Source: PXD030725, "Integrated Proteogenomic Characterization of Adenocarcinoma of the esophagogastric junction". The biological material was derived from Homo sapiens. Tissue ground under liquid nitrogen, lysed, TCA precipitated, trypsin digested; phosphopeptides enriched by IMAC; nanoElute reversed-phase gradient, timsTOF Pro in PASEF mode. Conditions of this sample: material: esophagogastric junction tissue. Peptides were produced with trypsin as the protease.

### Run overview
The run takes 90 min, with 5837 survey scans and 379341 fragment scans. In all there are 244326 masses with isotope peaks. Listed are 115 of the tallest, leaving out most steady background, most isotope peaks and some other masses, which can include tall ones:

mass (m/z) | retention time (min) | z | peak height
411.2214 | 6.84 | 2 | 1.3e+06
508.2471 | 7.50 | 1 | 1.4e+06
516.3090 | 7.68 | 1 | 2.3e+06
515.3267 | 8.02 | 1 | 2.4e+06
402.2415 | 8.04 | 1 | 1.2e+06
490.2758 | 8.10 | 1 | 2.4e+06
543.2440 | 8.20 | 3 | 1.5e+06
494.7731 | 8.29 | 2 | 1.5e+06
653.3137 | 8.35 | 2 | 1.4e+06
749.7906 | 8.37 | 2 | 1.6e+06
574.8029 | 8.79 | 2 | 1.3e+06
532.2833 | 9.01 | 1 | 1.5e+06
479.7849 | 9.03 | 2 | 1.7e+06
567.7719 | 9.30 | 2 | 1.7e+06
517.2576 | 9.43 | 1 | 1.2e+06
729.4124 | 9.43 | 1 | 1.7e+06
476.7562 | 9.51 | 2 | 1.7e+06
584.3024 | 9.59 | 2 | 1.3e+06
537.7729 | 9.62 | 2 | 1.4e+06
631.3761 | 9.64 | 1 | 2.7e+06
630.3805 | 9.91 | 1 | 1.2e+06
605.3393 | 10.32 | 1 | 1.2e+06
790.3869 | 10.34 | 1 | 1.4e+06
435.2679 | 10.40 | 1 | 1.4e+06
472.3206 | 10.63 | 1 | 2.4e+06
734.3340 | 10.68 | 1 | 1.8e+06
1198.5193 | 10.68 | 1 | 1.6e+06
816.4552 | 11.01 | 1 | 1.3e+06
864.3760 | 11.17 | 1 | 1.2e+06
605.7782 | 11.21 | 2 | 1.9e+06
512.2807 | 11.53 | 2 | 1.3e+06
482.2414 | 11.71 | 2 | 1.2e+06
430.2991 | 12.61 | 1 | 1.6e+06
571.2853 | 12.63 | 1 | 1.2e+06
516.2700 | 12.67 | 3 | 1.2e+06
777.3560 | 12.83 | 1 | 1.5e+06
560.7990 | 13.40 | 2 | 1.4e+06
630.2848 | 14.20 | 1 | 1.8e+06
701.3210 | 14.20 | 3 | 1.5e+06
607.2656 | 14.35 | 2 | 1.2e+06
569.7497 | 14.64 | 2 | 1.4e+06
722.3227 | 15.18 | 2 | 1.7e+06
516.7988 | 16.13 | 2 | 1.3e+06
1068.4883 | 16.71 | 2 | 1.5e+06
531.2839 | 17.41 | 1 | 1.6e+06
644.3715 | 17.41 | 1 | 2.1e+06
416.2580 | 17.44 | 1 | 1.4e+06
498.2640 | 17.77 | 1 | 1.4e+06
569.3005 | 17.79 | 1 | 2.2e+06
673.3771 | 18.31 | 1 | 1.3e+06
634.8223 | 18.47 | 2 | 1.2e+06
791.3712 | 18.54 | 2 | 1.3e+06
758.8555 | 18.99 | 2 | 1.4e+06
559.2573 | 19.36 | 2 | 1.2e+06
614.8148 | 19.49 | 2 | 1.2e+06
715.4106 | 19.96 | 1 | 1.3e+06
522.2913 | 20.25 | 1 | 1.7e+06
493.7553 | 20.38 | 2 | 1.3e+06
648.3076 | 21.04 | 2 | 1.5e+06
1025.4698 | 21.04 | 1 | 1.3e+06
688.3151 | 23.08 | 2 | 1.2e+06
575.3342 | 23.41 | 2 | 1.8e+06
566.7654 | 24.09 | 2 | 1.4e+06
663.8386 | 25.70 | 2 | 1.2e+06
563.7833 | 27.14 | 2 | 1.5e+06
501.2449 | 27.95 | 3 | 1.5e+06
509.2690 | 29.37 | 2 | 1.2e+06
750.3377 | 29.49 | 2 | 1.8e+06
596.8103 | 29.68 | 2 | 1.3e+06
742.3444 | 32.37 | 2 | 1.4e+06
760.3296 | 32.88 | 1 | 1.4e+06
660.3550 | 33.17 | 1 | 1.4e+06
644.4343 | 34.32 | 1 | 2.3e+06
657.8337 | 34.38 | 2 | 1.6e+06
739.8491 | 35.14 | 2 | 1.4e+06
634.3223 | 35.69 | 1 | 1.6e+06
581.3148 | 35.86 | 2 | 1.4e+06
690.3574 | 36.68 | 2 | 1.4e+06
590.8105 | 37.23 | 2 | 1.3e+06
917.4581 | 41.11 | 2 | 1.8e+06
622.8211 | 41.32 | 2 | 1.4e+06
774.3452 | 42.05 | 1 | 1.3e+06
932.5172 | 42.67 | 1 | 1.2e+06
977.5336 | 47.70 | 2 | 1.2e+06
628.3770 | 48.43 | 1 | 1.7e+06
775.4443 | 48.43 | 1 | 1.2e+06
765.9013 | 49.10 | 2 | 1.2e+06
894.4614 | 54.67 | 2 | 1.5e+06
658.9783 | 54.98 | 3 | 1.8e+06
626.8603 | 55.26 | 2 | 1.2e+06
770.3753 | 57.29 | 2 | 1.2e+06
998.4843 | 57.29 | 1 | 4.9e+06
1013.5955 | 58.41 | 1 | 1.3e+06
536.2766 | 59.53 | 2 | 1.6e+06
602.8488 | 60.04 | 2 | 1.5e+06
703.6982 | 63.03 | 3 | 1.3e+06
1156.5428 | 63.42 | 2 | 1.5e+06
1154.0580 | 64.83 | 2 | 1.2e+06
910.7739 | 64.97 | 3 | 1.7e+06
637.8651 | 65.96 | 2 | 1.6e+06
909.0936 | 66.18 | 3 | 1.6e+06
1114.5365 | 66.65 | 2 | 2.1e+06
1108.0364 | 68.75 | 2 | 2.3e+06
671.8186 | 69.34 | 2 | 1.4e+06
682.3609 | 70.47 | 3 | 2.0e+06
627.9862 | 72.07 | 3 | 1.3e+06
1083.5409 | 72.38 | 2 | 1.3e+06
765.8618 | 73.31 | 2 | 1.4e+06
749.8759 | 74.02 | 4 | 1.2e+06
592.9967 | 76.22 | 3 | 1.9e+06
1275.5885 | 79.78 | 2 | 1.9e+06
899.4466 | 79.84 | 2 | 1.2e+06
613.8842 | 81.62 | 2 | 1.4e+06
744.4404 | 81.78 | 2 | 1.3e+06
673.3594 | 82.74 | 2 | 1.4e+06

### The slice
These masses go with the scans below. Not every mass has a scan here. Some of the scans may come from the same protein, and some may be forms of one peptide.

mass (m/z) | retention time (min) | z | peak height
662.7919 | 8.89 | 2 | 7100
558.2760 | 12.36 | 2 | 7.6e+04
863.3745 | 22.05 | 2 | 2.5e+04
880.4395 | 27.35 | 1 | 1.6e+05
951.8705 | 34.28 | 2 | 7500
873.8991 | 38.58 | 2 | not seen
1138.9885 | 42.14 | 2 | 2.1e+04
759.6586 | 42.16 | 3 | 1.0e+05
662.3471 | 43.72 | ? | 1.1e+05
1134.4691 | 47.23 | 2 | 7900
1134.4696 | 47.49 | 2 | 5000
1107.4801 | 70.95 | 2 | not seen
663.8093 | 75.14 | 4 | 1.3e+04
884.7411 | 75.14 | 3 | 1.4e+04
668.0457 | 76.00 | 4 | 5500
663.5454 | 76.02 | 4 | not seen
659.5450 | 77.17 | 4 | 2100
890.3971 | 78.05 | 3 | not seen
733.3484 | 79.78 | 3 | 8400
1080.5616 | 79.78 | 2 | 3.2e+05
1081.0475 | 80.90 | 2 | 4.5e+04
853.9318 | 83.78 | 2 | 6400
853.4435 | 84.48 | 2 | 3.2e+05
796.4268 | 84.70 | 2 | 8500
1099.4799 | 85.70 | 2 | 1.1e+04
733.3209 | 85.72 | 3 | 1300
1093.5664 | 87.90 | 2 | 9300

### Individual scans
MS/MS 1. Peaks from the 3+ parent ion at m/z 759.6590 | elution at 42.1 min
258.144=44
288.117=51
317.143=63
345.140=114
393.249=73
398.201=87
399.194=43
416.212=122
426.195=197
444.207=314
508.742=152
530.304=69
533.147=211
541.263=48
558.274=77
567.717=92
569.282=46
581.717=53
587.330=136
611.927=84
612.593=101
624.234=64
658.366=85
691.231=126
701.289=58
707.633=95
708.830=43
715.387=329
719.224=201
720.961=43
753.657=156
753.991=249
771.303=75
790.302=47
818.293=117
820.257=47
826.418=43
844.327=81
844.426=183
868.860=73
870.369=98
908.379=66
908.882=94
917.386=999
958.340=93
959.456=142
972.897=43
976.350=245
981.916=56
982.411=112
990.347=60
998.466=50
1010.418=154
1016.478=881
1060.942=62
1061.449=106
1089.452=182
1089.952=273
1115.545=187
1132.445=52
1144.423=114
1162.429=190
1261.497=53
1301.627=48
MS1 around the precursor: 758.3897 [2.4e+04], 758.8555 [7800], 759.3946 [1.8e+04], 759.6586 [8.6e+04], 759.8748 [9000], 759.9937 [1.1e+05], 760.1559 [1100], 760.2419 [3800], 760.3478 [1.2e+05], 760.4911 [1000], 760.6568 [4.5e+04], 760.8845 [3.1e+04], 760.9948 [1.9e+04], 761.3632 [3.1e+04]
Best match: VGTGEPC[Carbamidomethyl]C[Carbamidomethyl]DWVGDEGAGHFVK
Confidence in the match: 0.99
Matched peaks: {"917.386": "y16++", "1016.478": "y10", "715.387": "y7", "444.207": "b5", "1089.952": "y20++ isotope", "753.991": "parent-NH3+++", "976.350": "b9", "533.147": "internal-PC[Carbamidomethyl]C[Carbamidomethyl]D", "719.224": "internal-PC[Carbamidomethyl]C[Carbamidomethyl]DW", "426.195": "b5-H2O", "1162.429": "b10", "1115.545": "y11", "844.426": "y8", "1089.452": "y20++", "753.657": "parent-H2O+++", "1010.418": "y18++", "508.742": "y10++", "959.456": "y9", "587.330": "y5", "416.212": "a5", "818.293": "internal-PC[Carbamidomethyl]C[Carbamidomethyl]DWV", "345.140": "internal-GTGE", "1144.423": "b10-H2O", "982.411": "y17++ isotope", "1061.449": "y19++ isotope", "707.633": "y19+++", "908.882": "y16-NH3++", "958.340": "b9-H2O", "658.366": "y6", "558.274": "y11++", "868.860": "y15++", "393.249": "y3", "530.304": "y4", "908.379": "y16-H2O++", "1060.942": "y19++", "701.289": "b7", "981.916": "y17++", "1261.497": "b11", "288.117": "internal-TGE", "998.466": "y10-H2O", "541.263": "b6", "1301.627": "y12", "258.144": "b3", "708.830": "y13++", "972.897": "y17-H2O++", "826.418": "y8-H2O"}

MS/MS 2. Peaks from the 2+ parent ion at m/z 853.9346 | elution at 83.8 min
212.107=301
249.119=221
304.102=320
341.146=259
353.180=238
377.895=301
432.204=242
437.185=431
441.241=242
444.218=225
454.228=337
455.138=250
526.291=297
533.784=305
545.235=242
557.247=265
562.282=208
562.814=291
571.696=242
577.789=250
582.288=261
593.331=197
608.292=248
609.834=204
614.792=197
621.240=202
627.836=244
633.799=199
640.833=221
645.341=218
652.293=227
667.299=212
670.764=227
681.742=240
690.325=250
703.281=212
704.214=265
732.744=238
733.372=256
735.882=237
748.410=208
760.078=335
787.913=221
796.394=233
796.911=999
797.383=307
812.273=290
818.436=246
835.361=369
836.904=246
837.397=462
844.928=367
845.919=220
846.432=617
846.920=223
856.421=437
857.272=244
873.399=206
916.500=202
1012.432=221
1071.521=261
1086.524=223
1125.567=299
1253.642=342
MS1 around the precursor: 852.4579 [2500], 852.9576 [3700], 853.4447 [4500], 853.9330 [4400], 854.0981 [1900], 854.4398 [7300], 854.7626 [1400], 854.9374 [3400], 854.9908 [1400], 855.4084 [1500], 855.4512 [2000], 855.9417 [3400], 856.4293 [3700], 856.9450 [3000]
Best match: unassigned

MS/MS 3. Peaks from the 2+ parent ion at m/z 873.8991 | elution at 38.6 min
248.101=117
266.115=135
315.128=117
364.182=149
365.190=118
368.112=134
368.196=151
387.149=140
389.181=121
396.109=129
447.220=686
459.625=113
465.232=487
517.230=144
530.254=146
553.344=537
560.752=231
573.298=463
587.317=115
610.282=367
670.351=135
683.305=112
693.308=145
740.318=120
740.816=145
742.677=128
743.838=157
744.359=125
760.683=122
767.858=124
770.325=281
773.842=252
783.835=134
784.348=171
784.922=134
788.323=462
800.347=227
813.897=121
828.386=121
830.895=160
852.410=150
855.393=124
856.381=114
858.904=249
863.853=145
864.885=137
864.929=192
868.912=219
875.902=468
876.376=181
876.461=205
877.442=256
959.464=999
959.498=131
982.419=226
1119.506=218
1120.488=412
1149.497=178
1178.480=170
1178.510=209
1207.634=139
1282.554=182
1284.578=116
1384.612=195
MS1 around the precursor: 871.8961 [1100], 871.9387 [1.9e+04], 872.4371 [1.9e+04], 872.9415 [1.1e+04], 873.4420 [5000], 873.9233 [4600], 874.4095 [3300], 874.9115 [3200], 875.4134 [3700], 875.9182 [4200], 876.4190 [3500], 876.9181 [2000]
Best match: SLYTYC[Carbamidomethyl]PETEEINK
Confidence in the match: 0.90
Matched peaks: {"959.464": "y8", "447.220": "b4-H2O", "465.232": "b4", "788.323": "b6", "610.282": "b5-H2O", "770.325": "b6-H2O", "773.842": "y12++", "1119.506": "y9", "1282.554": "y10", "364.182": "b3", "864.885": "parent-H2O++", "683.305": "y11-H2O++"}

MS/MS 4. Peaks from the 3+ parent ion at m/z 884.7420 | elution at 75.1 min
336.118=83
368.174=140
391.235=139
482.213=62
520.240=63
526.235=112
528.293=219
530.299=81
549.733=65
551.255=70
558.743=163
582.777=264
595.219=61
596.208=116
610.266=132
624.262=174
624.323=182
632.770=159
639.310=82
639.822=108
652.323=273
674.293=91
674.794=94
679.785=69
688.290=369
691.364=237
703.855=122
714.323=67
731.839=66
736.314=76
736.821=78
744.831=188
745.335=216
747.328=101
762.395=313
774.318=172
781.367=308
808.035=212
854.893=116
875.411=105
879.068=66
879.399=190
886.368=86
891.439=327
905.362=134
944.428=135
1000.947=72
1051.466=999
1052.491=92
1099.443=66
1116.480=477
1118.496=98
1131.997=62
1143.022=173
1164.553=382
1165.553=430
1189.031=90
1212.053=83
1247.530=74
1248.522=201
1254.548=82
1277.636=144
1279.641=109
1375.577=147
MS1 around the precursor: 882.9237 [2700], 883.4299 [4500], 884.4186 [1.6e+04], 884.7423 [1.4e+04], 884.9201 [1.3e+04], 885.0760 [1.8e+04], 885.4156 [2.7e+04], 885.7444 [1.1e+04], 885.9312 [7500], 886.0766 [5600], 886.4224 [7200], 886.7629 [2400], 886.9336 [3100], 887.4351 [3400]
Best match: MVHNGIEYGDMQLIC[Carbamidomethyl]EAYHLMK
Confidence in the match: 0.99
Matched peaks: {"1051.466": "y8", "1116.480": "b10", "1165.553": "y9 isotope", "1164.553": "y9", "688.290": "b12++", "891.439": "y7", "762.395": "y6", "781.367": "b7", "652.323": "b6", "582.777": "y9++", "691.364": "y5", "528.293": "y4", "745.335": "b13++ isotope", "808.035": "y20+++", "879.399": "parent-NH3+++ isotope", "744.831": "b13++", "624.323": "a6", "624.262": "b11++", "1143.022": "y19++", "558.743": "b10++", "1375.577": "b12", "1277.636": "y10", "368.174": "b3", "391.235": "y3", "944.428": "b8", "854.893": "y14++", "526.235": "y8++", "336.118": "internal-YGD", "736.821": "b13-NH3++ isotope", "736.314": "b13-NH3++", "1247.530": "b11", "1000.947": "y16++", "679.785": "b12-NH3++", "1099.443": "b10-NH3", "879.068": "parent-NH3+++", "549.733": "b10-H2O++", "482.213": "b4"}

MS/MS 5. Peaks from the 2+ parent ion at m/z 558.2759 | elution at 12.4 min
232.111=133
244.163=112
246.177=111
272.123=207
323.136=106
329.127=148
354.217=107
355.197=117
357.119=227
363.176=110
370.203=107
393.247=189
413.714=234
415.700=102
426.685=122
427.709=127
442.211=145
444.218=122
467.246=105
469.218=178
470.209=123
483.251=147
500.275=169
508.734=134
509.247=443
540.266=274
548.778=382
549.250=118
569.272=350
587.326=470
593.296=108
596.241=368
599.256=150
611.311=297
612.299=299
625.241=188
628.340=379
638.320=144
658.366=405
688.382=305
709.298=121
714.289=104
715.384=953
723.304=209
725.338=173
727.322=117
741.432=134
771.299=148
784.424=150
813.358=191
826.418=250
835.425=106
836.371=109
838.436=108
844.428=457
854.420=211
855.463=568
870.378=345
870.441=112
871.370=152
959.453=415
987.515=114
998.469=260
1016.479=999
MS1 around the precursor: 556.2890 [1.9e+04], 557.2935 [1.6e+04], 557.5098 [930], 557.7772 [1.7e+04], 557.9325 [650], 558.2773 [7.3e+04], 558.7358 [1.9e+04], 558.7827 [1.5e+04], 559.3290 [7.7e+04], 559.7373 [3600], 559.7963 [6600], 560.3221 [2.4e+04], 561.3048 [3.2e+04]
Against scan 1, this peptide measures about 1161.42 Da lighter. Shared peaks include that scan's y3, y5, y6, y7, y8, y9, y10 and y10++.
Best match: VGDEGAGHFVK
Confidence in the match: 0.99
Matched peaks: {"1016.479": "y10", "715.384": "y7", "587.326": "y5", "844.428": "y8", "959.453": "y9", "658.366": "y6", "870.378": "b9", "998.469": "y10-H2O", "826.418": "y8-H2O", "413.714": "y8-H2O++", "723.304": "b8", "272.123": "b3", "393.247": "y3", "508.734": "y10++", "426.685": "b9-H2O++", "246.177": "y2"}

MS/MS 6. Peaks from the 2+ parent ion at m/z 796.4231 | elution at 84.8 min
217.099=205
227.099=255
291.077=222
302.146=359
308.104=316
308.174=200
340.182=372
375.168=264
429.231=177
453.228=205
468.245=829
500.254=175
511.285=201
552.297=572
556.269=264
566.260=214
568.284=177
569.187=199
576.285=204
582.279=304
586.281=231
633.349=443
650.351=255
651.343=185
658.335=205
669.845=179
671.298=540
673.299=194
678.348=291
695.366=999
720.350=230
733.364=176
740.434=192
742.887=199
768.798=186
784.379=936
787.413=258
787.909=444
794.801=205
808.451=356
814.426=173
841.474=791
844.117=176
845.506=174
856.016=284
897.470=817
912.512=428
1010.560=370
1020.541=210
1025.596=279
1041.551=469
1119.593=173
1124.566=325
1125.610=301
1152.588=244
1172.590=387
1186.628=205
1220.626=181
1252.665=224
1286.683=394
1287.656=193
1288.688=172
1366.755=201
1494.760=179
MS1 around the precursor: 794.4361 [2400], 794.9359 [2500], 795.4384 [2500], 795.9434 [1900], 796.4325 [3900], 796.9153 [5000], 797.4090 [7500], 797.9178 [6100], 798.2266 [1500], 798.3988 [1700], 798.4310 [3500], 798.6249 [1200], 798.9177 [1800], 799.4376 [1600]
Best match: PELQNLLLDDFFK
Confidence in the match: 0.99
Matched peaks: {"695.366": "b6", "784.379": "y6", "468.245": "b4", "897.470": "y7", "671.298": "y5", "787.909": "parent-NH3++", "340.182": "b3", "1010.560": "y8", "808.451": "b7", "1124.566": "y9", "582.279": "b5", "678.348": "b6-NH3", "556.269": "y4", "787.413": "parent-H2O++", "227.099": "b2", "1252.665": "y10", "1494.760": "y12"}

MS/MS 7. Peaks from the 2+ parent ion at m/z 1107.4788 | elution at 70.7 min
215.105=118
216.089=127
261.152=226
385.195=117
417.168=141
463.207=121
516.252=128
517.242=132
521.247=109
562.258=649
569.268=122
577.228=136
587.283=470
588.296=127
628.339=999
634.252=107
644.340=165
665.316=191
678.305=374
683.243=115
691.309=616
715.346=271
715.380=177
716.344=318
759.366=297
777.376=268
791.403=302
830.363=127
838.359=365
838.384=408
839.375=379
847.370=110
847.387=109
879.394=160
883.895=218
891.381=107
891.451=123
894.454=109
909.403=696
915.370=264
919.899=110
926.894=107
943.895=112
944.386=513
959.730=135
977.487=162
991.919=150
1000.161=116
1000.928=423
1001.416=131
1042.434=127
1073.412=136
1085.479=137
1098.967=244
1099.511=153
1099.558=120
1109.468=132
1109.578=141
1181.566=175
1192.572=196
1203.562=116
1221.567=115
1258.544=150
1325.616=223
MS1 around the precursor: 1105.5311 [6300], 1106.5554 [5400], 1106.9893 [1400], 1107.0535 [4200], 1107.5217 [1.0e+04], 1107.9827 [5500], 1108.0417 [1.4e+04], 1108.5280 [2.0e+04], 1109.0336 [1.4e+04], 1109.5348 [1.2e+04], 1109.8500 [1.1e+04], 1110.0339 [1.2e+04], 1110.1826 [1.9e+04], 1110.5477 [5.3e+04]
Best match: DVLGMAQDEM[Oxidation]AQAFEDWNK
Confidence in the match: 0.99
Matched peaks: {"909.403": "y7", "562.258": "y4", "691.309": "y5", "587.283": "b6", "838.384": "y6", "715.346": "b7", "915.370": "y15++", "1098.967": "parent-NH3++", "261.152": "y2", "991.919": "y17-NH3++", "516.252": "b5", "830.363": "b8", "569.268": "b6-H2O", "215.105": "b2", "943.895": "y16++"}
Probably co-isolated: DLYANTVLSGGTTMYPGIADR, 2+, precursor 1108.03. Ions: y6 628.339, b6 678.305, b7 777.376, y7 791.403, b9 977.487, y11 1181.566, y13 1325.616

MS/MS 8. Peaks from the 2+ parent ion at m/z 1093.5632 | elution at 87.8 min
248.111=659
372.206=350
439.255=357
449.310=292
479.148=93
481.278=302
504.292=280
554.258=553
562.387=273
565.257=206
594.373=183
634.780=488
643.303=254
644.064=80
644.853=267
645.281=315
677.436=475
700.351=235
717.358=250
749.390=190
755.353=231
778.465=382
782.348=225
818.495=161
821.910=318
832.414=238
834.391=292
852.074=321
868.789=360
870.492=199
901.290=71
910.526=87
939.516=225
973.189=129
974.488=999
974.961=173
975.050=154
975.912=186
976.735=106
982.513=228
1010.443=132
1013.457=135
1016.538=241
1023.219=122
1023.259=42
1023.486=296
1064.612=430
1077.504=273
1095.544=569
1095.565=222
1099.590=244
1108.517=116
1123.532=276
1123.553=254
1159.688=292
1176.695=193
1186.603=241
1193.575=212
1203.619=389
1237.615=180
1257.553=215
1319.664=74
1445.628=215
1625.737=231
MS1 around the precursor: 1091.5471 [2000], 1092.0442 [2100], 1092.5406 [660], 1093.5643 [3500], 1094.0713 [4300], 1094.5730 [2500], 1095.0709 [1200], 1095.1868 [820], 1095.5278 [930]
Best match: [Delta:H(2)C(2)]-LVPLLDTGDIIIDGGNSEYR
Confidence in the match: 0.40
Close rivals: other 0.60
Matched peaks: {"974.488": "y18++", "554.258": "y4", "677.436": "b6", "778.465": "b7", "439.255": "internal-PLLD", "449.310": "b4", "1123.532": "y10", "562.387": "b5", "755.353": "y14++", "782.348": "y7", "1176.695": "b11", "1010.443": "y9"}

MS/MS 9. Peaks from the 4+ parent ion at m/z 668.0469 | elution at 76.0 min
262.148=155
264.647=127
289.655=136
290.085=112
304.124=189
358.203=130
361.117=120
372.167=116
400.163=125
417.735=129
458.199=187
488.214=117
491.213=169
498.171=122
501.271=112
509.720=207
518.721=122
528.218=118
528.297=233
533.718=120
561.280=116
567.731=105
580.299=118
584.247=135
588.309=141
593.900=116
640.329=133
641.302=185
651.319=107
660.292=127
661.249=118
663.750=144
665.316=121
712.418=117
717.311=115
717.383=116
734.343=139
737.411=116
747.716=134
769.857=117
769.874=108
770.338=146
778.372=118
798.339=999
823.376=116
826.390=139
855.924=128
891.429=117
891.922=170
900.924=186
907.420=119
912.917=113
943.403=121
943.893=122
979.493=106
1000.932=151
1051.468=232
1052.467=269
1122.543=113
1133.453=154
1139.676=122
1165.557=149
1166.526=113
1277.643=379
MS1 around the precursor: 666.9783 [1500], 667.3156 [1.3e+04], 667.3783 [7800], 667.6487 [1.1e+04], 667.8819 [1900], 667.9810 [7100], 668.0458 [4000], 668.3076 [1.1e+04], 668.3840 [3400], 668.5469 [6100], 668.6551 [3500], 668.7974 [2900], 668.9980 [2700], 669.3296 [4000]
Compared with scan 4, the neutral mass is about 16.95 Da heavier. The peaks in common include scan 4's y4, y7, y8, y10 and y16++. Shifted by that mass: scan 4's b7 to 798.339, b10 to 1133.453.
Best match: M[Oxidation]VHN[Deamidated]GIEYGDMQLIC[Carbamidomethyl]EAYHLMK
Confidence in the match: 0.70
Close rivals: other 0.30
Matched peaks: {"798.339": "b7", "1277.643": "y10", "1052.467": "y8 isotope", "528.297": "y4", "1051.468": "y8", "509.720": "b9++", "1133.453": "b10", "1000.932": "y16++", "734.343": "b7-CH4SO", "826.390": "y13++", "264.647": "y4++", "943.403": "b8-H2O", "361.117": "internal-C[Carbamidomethyl]EA", "488.214": "internal-DMQL", "891.429": "y7", "372.167": "internal-AYH"}

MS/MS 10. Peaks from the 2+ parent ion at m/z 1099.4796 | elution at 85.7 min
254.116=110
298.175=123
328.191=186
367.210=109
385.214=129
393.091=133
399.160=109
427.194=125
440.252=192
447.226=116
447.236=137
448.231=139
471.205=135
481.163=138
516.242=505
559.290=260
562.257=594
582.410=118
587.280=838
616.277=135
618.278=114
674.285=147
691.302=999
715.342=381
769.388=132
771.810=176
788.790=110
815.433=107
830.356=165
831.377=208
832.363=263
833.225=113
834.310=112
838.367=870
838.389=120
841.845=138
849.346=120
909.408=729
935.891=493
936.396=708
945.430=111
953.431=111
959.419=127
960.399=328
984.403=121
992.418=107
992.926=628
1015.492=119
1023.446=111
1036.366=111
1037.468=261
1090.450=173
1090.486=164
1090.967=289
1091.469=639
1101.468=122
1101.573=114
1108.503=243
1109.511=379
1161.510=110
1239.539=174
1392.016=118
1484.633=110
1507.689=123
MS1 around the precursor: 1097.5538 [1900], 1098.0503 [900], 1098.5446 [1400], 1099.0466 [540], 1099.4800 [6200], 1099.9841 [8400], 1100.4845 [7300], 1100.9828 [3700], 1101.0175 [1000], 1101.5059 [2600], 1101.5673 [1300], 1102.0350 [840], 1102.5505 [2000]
Relative to scan 7, this peptide measures about 16.00 Da lighter. The peaks in common include scan 7's b5, b6, b7, b8, y4, y5, y6 and y7. Moved by the same mass, divided by the ion's charge: scan 7's y16++ to 935.891.
Best match: DVLGMAQDEMAQAFEDWNK
Confidence in the match: 0.99
Matched peaks: {"691.302": "y5", "838.367": "y6", "587.280": "b6", "909.408": "y7", "936.396": "y16++ isotope", "1091.469": "y9-NH3", "562.257": "y4", "516.242": "b5", "935.891": "y16++", "715.342": "b7", "1090.967": "parent-NH3++", "1037.468": "y8", "559.290": "a6", "1108.503": "y9", "328.191": "b3", "1239.539": "y10", "1090.450": "b10", "830.356": "b8", "1090.486": "parent-H2O++", "674.285": "y5-NH3", "841.845": "y14++", "447.236": "y3", "385.214": "b4", "959.419": "b9", "1161.510": "b11", "992.418": "y17++"}

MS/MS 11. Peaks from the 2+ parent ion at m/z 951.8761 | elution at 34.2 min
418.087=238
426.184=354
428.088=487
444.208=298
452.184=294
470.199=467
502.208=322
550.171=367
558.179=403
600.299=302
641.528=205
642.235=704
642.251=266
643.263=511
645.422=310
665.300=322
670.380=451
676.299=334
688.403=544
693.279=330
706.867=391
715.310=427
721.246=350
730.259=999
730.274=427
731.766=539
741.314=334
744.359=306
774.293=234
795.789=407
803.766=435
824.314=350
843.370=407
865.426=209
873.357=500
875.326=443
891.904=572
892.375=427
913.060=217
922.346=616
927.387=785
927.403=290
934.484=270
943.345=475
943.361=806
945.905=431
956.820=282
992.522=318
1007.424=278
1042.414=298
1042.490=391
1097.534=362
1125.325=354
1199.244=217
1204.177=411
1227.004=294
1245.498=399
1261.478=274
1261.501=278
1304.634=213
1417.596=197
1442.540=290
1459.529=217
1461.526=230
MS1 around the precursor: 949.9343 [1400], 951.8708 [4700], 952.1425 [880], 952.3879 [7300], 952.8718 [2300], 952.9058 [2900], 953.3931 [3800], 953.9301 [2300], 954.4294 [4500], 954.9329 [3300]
Relative to scan 1, this peptide measures about 374.22 Da lighter. Shared peaks include scan 1's b5 and b11. Shifted by that mass, divided by the ion's charge: scan 1's y8 to 470.199 (y5 here), y10 to 642.251 (y7 here), y11 to 741.314 (y8 here), y12 to 927.403 (y9 here), y16++ to 730.274 (y13++ here).
Best match: VGTGEPC[Carbamidomethyl]C[Carbamidomethyl]DWVGDEGAGH
Confidence in the match: 0.90
Matched peaks: {"943.361": "parent-NH3++", "470.199": "y5", "730.274": "y13++", "741.314": "y8", "444.208": "b5", "1042.414": "y10", "452.184": "y5-H2O", "927.403": "y9", "1261.501": "b11", "642.251": "y7", "1459.529": "y13"}

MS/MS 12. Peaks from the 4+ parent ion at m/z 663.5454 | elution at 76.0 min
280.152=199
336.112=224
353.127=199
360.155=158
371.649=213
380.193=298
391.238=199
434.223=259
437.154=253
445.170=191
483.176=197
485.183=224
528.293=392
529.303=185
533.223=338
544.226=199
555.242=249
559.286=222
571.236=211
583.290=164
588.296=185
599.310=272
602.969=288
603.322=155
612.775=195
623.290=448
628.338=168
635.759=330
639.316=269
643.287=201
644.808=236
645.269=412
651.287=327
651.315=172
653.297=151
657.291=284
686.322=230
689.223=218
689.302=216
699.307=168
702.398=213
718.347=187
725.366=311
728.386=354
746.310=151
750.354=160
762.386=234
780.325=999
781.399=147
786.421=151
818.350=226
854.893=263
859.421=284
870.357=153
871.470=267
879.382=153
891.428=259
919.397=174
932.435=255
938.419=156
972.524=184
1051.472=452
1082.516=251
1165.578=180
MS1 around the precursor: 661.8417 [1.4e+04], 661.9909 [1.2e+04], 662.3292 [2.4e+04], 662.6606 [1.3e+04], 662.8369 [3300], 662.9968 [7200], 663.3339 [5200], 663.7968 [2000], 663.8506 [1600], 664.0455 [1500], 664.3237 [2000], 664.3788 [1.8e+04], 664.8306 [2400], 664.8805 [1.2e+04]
Best match: M[Oxidation]VHN[Ammonia-loss]GIEYGDMQLIC[Carbamidomethyl]EAYHLMK
Confidence in the match: 0.35
Close rivals: other 0.65
Matched peaks: {"780.325": "b7", "1051.472": "y8", "623.290": "a6", "528.293": "y4", "651.287": "b6", "639.316": "y10++", "854.893": "y14++", "891.428": "y7", "762.386": "y6", "391.238": "y3"}

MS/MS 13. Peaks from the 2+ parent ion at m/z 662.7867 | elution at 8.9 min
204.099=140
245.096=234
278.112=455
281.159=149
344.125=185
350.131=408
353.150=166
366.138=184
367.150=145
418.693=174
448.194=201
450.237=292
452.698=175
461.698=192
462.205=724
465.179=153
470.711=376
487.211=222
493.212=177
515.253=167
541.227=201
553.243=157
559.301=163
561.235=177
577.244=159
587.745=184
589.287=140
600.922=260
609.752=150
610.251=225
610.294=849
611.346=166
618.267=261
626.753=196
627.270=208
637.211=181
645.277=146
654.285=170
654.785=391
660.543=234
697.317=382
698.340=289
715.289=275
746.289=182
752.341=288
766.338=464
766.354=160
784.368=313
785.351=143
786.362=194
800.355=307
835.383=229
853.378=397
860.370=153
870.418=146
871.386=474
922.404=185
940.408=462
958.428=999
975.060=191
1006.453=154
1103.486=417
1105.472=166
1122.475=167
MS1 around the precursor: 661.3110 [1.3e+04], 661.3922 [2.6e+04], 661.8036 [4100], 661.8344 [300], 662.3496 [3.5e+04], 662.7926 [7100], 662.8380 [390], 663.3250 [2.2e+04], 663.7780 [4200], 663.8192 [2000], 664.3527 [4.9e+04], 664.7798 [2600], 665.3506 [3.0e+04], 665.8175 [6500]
Best match: TGHGGTVSSSSYNA
Confidence in the match: 0.99
Matched peaks: {"958.428": "b11", "610.294": "b7", "871.386": "b10", "940.408": "b11-H2O", "278.112": "internal-YN", "1103.486": "b12-H2O", "350.131": "y3-NH3", "853.378": "b10-H2O", "697.317": "b8", "470.711": "b11-H2O++", "784.368": "b9", "715.289": "y7", "618.267": "b13++", "610.251": "y6-H2O", "541.227": "y5", "493.212": "b6-H2O", "561.235": "b12++", "654.285": "parent-NH3++", "353.150": "b4", "766.354": "b9-H2O", "609.752": "b13-NH3++", "204.099": "y2"}

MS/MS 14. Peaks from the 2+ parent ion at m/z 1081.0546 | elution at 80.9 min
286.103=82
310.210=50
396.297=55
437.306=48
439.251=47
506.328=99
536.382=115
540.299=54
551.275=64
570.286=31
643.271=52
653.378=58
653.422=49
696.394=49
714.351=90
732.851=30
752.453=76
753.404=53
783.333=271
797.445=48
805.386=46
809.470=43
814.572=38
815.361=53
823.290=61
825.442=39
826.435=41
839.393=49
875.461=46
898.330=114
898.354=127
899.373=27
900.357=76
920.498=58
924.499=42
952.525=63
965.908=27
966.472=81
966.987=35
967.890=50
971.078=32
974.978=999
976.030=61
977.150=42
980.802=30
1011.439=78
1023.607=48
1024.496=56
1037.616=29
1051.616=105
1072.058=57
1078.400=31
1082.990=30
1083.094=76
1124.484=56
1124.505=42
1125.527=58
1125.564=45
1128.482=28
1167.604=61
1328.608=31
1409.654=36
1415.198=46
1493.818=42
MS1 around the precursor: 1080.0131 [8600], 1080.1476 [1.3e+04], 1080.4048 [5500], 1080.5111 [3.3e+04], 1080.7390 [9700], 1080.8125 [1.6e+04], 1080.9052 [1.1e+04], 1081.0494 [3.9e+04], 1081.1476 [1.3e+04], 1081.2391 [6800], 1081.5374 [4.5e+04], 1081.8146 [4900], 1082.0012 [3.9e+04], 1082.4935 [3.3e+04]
Best match: LVPLLDTGDIIIDGGN[Deamidated]SEYR
Confidence in the match: 0.85
Close rivals: other 0.15
Matched peaks: {"974.978": "y18++", "783.333": "y7", "898.354": "y8", "536.382": "b5", "966.472": "y18-NH3++", "1011.439": "y9", "752.453": "b7", "1072.058": "parent-H2O++", "1024.496": "y19++", "540.299": "internal-PLLDT", "310.210": "b3", "439.251": "internal-PLLD", "809.470": "b8", "924.499": "b9", "1124.505": "y10", "1409.654": "y13"}

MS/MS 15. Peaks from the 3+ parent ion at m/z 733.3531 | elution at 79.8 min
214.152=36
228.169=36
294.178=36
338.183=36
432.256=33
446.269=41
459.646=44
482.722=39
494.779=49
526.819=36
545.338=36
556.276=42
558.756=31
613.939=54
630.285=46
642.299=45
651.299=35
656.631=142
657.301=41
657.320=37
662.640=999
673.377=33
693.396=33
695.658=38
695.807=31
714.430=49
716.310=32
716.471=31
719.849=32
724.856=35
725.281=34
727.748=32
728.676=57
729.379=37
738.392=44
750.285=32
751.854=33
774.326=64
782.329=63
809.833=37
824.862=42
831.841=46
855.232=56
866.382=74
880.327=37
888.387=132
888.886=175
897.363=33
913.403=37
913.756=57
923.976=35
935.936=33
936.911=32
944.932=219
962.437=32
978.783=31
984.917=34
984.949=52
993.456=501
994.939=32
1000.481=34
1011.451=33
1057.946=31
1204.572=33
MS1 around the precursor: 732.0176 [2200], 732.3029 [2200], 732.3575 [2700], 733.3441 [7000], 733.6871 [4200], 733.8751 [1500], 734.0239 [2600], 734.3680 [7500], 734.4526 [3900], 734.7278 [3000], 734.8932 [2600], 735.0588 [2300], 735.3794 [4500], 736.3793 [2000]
Best match: LVPLLDTGDIIIDGGNSEYR with a calcium ion in place of two protons (+37.947 Da) (unlocalised)
Confidence in the match: 0.40
Close rivals: other 0.60
Matched peaks: {"662.640": "y18+++", "993.456": "y18++", "944.932": "y17++", "888.886": "y16++ isotope", "888.387": "y16++", "774.326": "y14++", "782.329": "y7", "984.949": "y18-NH3++", "630.285": "y17+++", "831.841": "y15++", "695.658": "y19+++", "880.327": "y8-NH3", "338.183": "y2", "897.363": "y8", "935.936": "y17-H2O++", "962.437": "b9"}

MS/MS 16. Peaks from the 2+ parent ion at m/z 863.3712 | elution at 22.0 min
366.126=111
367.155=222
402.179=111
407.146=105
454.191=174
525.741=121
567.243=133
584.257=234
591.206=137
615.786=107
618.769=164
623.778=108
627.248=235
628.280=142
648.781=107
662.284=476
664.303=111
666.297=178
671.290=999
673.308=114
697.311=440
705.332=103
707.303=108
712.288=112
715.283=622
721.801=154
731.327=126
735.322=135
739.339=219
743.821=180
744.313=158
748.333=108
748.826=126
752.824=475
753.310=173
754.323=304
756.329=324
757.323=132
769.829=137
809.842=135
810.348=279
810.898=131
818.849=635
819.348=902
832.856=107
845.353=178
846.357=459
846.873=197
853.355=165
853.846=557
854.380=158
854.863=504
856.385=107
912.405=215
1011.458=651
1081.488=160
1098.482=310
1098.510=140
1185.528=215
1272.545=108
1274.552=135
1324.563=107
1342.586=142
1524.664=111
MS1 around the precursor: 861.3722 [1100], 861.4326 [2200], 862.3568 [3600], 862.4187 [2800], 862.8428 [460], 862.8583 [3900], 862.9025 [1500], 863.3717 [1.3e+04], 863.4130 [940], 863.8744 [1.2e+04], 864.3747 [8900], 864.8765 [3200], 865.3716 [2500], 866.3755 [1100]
Relative to scan 13, the neutral mass is about 401.17 Da heavier. Recurring here: scan 13's y7. Moved by the same mass: that scan's b4 to 754.323 (b7 here), b7 to 1011.458 (b10 here), b8 to 1098.510 (b11 here), b9 to 1185.528 (b12 here), b10 to 1272.545 (b13 here).
Best match: TNWTGHGGTVSSSSYNA
Confidence in the match: 0.99
Matched peaks: {"671.290": "b14-H2O++", "819.348": "b16++ isotope", "1011.458": "b10", "818.849": "b16++", "715.283": "y7", "854.863": "parent-NH3++", "752.824": "b15-H2O++", "697.311": "b6", "754.323": "b7", "810.348": "b16-NH3++", "584.257": "b12-H2O++", "367.155": "y3", "912.405": "b9", "1185.528": "b12", "454.191": "y4", "753.310": "b15-NH3++", "1081.488": "b11-NH3", "854.380": "parent-H2O++", "628.280": "b13-NH3++", "1342.586": "b14-NH3", "1098.510": "b11", "809.842": "b16-H2O++", "402.179": "b3", "1272.545": "b13", "1324.563": "y14"}

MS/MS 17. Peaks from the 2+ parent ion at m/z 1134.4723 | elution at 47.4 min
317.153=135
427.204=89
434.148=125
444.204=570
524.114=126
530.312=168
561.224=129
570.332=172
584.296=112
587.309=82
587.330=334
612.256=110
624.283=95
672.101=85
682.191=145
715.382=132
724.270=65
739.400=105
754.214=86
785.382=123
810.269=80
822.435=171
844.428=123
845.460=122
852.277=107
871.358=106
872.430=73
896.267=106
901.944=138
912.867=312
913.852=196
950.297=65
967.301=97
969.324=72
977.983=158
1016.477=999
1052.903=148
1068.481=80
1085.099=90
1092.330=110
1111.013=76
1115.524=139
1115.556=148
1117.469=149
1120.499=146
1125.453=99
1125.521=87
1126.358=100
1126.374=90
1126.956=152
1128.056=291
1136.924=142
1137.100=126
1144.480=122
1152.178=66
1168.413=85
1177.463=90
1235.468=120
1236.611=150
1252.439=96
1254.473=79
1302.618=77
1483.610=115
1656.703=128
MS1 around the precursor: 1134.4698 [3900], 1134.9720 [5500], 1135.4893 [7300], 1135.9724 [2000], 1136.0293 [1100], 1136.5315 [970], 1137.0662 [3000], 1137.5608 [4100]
Best match: VGTGEPC[Trioxidation]C[Carbamidomethyl]DWVGDEGAGHFVK
Confidence in the match: 0.40
Close rivals: other 0.60
Matched peaks: {"1016.477": "y10", "444.204": "b5", "587.330": "y5", "912.867": "y16++", "530.312": "y4", "1115.556": "y11", "715.382": "y7", "844.428": "y8", "852.277": "b8", "1125.453": "parent-H2O++", "967.301": "b9", "1252.439": "b11"}

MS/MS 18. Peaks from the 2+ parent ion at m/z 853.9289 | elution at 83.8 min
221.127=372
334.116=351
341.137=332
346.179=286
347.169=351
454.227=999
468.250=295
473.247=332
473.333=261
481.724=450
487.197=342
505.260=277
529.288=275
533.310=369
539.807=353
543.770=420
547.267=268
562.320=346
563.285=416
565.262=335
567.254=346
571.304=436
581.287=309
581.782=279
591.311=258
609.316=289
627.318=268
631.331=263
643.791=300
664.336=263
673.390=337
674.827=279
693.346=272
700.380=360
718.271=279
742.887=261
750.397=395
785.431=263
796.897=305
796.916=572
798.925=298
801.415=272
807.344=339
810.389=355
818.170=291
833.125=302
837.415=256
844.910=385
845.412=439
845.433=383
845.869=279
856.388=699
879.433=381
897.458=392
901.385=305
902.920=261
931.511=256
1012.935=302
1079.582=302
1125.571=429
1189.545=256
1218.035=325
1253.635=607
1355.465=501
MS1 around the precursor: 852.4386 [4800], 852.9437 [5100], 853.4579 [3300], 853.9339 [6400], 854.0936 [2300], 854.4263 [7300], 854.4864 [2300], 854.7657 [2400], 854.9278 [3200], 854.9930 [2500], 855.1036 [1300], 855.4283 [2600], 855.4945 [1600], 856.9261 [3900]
Best match: no peptide assigned

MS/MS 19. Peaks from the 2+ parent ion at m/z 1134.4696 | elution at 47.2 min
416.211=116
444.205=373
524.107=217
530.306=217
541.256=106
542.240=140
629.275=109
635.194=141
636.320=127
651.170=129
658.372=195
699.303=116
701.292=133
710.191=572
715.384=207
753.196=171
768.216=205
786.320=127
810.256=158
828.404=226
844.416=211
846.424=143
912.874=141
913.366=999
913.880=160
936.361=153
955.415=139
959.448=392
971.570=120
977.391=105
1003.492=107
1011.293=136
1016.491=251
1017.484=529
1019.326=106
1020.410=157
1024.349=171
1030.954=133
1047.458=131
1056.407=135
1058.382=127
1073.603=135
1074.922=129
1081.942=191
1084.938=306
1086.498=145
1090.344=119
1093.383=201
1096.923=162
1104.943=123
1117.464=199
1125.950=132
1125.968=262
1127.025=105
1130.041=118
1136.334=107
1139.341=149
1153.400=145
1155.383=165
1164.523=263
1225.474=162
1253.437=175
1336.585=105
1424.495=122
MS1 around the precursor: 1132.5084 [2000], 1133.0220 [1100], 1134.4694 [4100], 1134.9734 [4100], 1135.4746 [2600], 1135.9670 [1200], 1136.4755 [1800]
Compared with scan 1, this peptide measures about 9.03 Da lighter. The peaks in common include scan 1's b6, b7, y4, y6, y7, y8, y9 and y10. Moved by the same mass, divided by the ion's charge: that scan's b10 to 1153.400, y16++ to 912.874, y17++ to 977.391, y19++ to 1056.407, y20++ to 1084.938.
Best match: VGTGEPC[Carbamidomethyl]C[Trioxidation]DWVGDEGAGHFVK
Confidence in the match: 0.85
Close rivals: other 0.15
Matched peaks: {"710.191": "internal-PC[Carbamidomethyl]C[Trioxidation]DW", "959.448": "y9", "444.205": "b5", "1084.938": "y20++", "1016.491": "y10", "524.107": "internal-PC[Carbamidomethyl]C[Trioxidation]D", "530.306": "y4", "844.416": "y8", "715.384": "y7", "658.372": "y6", "1153.400": "b10", "912.874": "y16++", "1056.407": "y19++", "701.292": "b7", "1125.950": "parent-NH3++", "1424.495": "b13", "416.211": "a5", "541.256": "b6", "977.391": "y17++"}

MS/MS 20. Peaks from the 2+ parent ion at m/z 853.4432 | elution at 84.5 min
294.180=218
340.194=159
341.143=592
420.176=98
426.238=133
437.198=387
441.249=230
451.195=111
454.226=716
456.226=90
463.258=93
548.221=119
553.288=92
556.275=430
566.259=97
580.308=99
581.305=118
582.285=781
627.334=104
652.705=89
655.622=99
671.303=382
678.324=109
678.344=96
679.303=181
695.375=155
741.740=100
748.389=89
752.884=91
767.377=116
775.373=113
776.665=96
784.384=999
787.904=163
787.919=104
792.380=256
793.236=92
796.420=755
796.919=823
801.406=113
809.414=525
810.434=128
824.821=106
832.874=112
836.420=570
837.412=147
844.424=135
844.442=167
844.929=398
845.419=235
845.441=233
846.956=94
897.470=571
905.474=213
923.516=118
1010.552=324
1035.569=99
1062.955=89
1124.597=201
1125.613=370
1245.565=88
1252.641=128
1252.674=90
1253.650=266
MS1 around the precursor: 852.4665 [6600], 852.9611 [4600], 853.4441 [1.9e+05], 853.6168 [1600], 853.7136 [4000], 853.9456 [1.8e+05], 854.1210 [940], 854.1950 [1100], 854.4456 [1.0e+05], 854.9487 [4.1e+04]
Against scan 6, this peptide measures about 114.04 Da heavier. Recurring here: scan 6's y4, y5, y6, y7, y8 and y10. Shifted by that mass: that scan's b2 to 341.143 (b3 here), b3 to 454.226 (b4 here), b4 to 582.285 (b5 here), b6 to 809.414 (b7 here).
Best match: NPELQNLLLDDFFK
Confidence in the match: 0.99
Matched peaks: {"784.384": "y6", "796.919": "y13++ isotope", "582.285": "b5", "796.420": "y13++", "454.226": "b4", "341.143": "b3", "897.470": "y7", "809.414": "b7", "556.275": "y4", "844.929": "parent-NH3++", "437.198": "b4-NH3", "671.303": "y5", "1010.552": "y8", "792.380": "b7-NH3", "441.249": "y3", "294.180": "y2", "905.474": "b8-NH3", "1124.597": "y9", "679.303": "b6-NH3", "844.442": "parent-H2O++", "787.904": "y13-NH3++", "695.375": "internal-PELQNL", "1252.641": "y10", "678.324": "b6-H2O", "1035.569": "b9"}

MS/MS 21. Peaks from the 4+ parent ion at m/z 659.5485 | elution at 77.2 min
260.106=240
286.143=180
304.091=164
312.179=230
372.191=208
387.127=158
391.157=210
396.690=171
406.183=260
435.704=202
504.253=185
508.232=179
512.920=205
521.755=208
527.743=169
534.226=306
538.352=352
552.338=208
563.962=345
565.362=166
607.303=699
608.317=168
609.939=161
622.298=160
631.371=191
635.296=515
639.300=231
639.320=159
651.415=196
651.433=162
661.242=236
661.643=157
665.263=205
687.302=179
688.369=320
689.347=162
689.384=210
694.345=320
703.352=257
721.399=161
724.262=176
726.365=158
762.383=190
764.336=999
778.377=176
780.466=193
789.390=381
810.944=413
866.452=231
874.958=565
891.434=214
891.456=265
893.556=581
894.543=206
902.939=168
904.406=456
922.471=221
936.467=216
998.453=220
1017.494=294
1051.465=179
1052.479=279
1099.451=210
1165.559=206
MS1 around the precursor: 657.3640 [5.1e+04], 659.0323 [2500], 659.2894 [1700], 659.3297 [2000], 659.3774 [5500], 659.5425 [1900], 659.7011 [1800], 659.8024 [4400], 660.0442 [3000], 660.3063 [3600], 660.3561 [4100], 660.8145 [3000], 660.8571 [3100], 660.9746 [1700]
Best match: MVHN[Ammonia-loss]GIEYGDMQLIC[Carbamidomethyl]EAYHLMK
Confidence in the match: 0.35
Close rivals: other 0.65
Matched peaks: {"764.336": "b7", "607.303": "a6", "635.296": "b6", "694.345": "y11-H2O++", "703.352": "y11++", "891.434": "y7", "1099.451": "b10", "512.920": "y12+++", "762.383": "y6", "1051.465": "y8", "639.320": "y10++"}

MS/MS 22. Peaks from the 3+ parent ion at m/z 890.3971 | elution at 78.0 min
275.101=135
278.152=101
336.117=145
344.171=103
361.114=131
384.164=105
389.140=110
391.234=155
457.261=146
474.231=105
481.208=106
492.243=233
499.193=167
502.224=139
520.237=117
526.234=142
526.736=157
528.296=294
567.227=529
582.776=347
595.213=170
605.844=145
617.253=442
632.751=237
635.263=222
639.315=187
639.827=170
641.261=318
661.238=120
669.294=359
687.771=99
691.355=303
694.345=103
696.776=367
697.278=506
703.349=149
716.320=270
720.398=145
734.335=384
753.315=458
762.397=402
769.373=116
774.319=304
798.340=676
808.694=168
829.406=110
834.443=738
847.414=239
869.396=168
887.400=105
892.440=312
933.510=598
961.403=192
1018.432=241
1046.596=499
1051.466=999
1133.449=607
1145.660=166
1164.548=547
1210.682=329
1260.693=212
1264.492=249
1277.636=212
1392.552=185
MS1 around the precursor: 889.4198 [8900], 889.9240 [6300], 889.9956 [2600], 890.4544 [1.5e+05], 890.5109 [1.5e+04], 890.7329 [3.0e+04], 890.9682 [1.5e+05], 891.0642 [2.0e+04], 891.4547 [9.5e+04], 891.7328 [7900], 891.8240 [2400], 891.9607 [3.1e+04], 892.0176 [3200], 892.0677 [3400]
Compared with scan 4, the neutral mass is about 16.97 Da heavier. Recurring here: that scan's y4, y5, y6, y8, y8++, y9, y9++ and y10. Shifted by that mass, divided by the ion's charge: scan 4's b6 to 669.294, b7 to 798.340, b8 to 961.403, b10 to 1133.449, b10++ to 567.227.
Best match: M[Oxidation]VHN[Deamidated]GIEYGDMQLIC[Carbamidomethyl]EAYHLMK
Confidence in the match: 0.95
Matched peaks: {"1051.466": "y8", "798.340": "b7", "1133.449": "b10", "1164.548": "y9", "567.227": "b10++", "697.278": "b12++ isotope", "753.315": "b13++", "762.397": "y6", "696.776": "b12++", "669.294": "b6", "582.776": "y9++", "691.355": "y5", "528.296": "y4", "1264.492": "b11", "1018.432": "b9", "632.751": "b11++", "1277.636": "y10", "961.403": "b8", "639.315": "y10++", "1392.552": "b12", "499.193": "b4", "526.736": "y8++ isotope", "391.234": "y3", "703.349": "y11++", "336.117": "internal-YGD", "526.234": "y8++", "361.114": "internal-C[Carbamidomethyl]EA", "481.208": "b8++", "384.164": "b3", "694.345": "y11-H2O++", "278.152": "y2", "687.771": "b12-H2O++"}

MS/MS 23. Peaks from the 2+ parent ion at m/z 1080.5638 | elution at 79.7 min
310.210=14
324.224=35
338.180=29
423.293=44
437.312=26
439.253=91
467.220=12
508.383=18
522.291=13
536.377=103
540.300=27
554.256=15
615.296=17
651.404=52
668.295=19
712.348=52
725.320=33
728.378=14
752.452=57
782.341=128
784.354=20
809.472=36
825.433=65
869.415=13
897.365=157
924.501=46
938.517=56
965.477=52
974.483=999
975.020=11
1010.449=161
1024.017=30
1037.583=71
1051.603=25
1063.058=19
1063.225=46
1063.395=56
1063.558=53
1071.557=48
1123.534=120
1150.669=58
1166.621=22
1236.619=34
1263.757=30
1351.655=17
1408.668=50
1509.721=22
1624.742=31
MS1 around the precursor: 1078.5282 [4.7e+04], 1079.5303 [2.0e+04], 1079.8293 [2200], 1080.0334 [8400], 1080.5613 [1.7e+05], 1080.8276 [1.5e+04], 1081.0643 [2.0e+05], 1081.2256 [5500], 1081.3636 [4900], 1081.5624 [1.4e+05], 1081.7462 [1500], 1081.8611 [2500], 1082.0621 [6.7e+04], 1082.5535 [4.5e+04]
Compared with scan 14, the neutral mass is about 0.98 Da lighter. Shared peaks include that scan's b3, b5, b7, b8 and b9. Moved by the same mass: that scan's y7 to 782.341, y8 to 897.365, y9 to 1010.449, y10 to 1123.534, y13 to 1408.668.
Best match: LVPLLDTGDIIIDGGNSEYR
Confidence in the match: 0.99
Matched peaks: {"974.483": "y18++", "1010.449": "y9", "897.365": "y8", "782.341": "y7", "1123.534": "y10", "536.377": "b5", "439.253": "internal-PLLD", "1037.583": "b10", "1150.669": "b11", "752.452": "b7", "651.404": "b6", "965.477": "y18-H2O++", "1408.668": "y13", "1071.557": "parent-H2O++", "924.501": "b9", "423.293": "b4", "809.472": "b8", "324.224": "internal-PLL", "1236.619": "y11", "725.320": "y6", "1624.742": "y15", "1263.757": "b12", "1024.017": "y19++", "338.180": "y2", "540.300": "internal-PLLDT", "1509.721": "y14", "668.295": "y5", "508.383": "a5", "1351.655": "y12", "554.256": "y4", "310.210": "b3", "869.415": "y16++", "467.220": "y3"}

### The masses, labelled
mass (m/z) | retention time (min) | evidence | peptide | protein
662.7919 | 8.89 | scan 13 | TGHGGTVSSSSYNA | PGD
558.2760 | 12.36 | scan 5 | VGDEGAGHFVK | PGD
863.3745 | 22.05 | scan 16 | TNWTGHGGTVSSSSYNA | PGD
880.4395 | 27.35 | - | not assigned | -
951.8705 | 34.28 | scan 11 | VGTGEPC[Carbamidomethyl]C[Carbamidomethyl]DWVGDEGAGH | PGD
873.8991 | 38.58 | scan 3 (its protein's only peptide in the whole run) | SLYTYC[Carbamidomethyl]PETEEINK | CAMSAP2 (rests on one peptide)
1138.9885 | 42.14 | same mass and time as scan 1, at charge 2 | VGTGEPC[Carbamidomethyl]C[Carbamidomethyl]DWVGDEGAGHFVK | PGD
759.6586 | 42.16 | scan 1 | VGTGEPC[Carbamidomethyl]C[Carbamidomethyl]DWVGDEGAGHFVK | PGD
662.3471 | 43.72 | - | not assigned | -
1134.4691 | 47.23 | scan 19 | VGTGEPC[Carbamidomethyl]C[Trioxidation]DWVGDEGAGHFVK | PGD
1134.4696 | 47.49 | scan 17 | VGTGEPC[Trioxidation]C[Carbamidomethyl]DWVGDEGAGHFVK (only a guess) | PGD, if the peptide is right
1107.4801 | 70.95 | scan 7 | DVLGMAQDEM[Oxidation]AQAFEDWNK | PGD
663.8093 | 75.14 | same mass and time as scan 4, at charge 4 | MVHNGIEYGDMQLIC[Carbamidomethyl]EAYHLMK | PGD
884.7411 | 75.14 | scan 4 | MVHNGIEYGDMQLIC[Carbamidomethyl]EAYHLMK | PGD
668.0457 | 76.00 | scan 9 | M[Oxidation]VHN[Deamidated]GIEYGDMQLIC[Carbamidomethyl]EAYHLMK (uncertain) | PGD, if the peptide is right
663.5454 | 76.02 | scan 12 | M[Oxidation]VHN[Ammonia-loss]GIEYGDMQLIC[Carbamidomethyl]EAYHLMK (only a guess) | PGD, if the peptide is right
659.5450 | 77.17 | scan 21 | MVHN[Ammonia-loss]GIEYGDMQLIC[Carbamidomethyl]EAYHLMK (only a guess) | PGD, if the peptide is right
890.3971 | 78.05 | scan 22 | M[Oxidation]VHN[Deamidated]GIEYGDMQLIC[Carbamidomethyl]EAYHLMK | PGD
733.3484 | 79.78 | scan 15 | LVPLLDTGDIIIDGGNSEYR, carrying a calcium ion in place of two protons (+37.947 Da) at an undetermined site (only a guess) | PGD, if the peptide is right
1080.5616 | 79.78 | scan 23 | LVPLLDTGDIIIDGGNSEYR | PGD
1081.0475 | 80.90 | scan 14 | LVPLLDTGDIIIDGGN[Deamidated]SEYR | PGD
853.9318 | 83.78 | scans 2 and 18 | not assigned | -
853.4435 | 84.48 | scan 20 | NPELQNLLLDDFFK | PGD
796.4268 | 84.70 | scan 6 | PELQNLLLDDFFK | PGD
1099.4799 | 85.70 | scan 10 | DVLGMAQDEMAQAFEDWNK | PGD
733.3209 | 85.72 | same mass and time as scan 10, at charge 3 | DVLGMAQDEMAQAFEDWNK | PGD
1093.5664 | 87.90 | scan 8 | [Delta:H(2)C(2)]-LVPLLDTGDIIIDGGNSEYR (only a guess) | PGD, if the peptide is right

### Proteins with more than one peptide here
- Scans 1, 4, 5, 6, 7, 10, 11, 13, 14, 16, 19, 20, 22 and 23: 10 peptides of 6-phosphogluconate dehydrogenase, decarboxylating (PGD, P52209). These scans cover residues 88-107, 164-225, 383-396 and 467-483 of its 483 residues. Scans 8, 9, 12, 15, 17 and 21 may belong here too.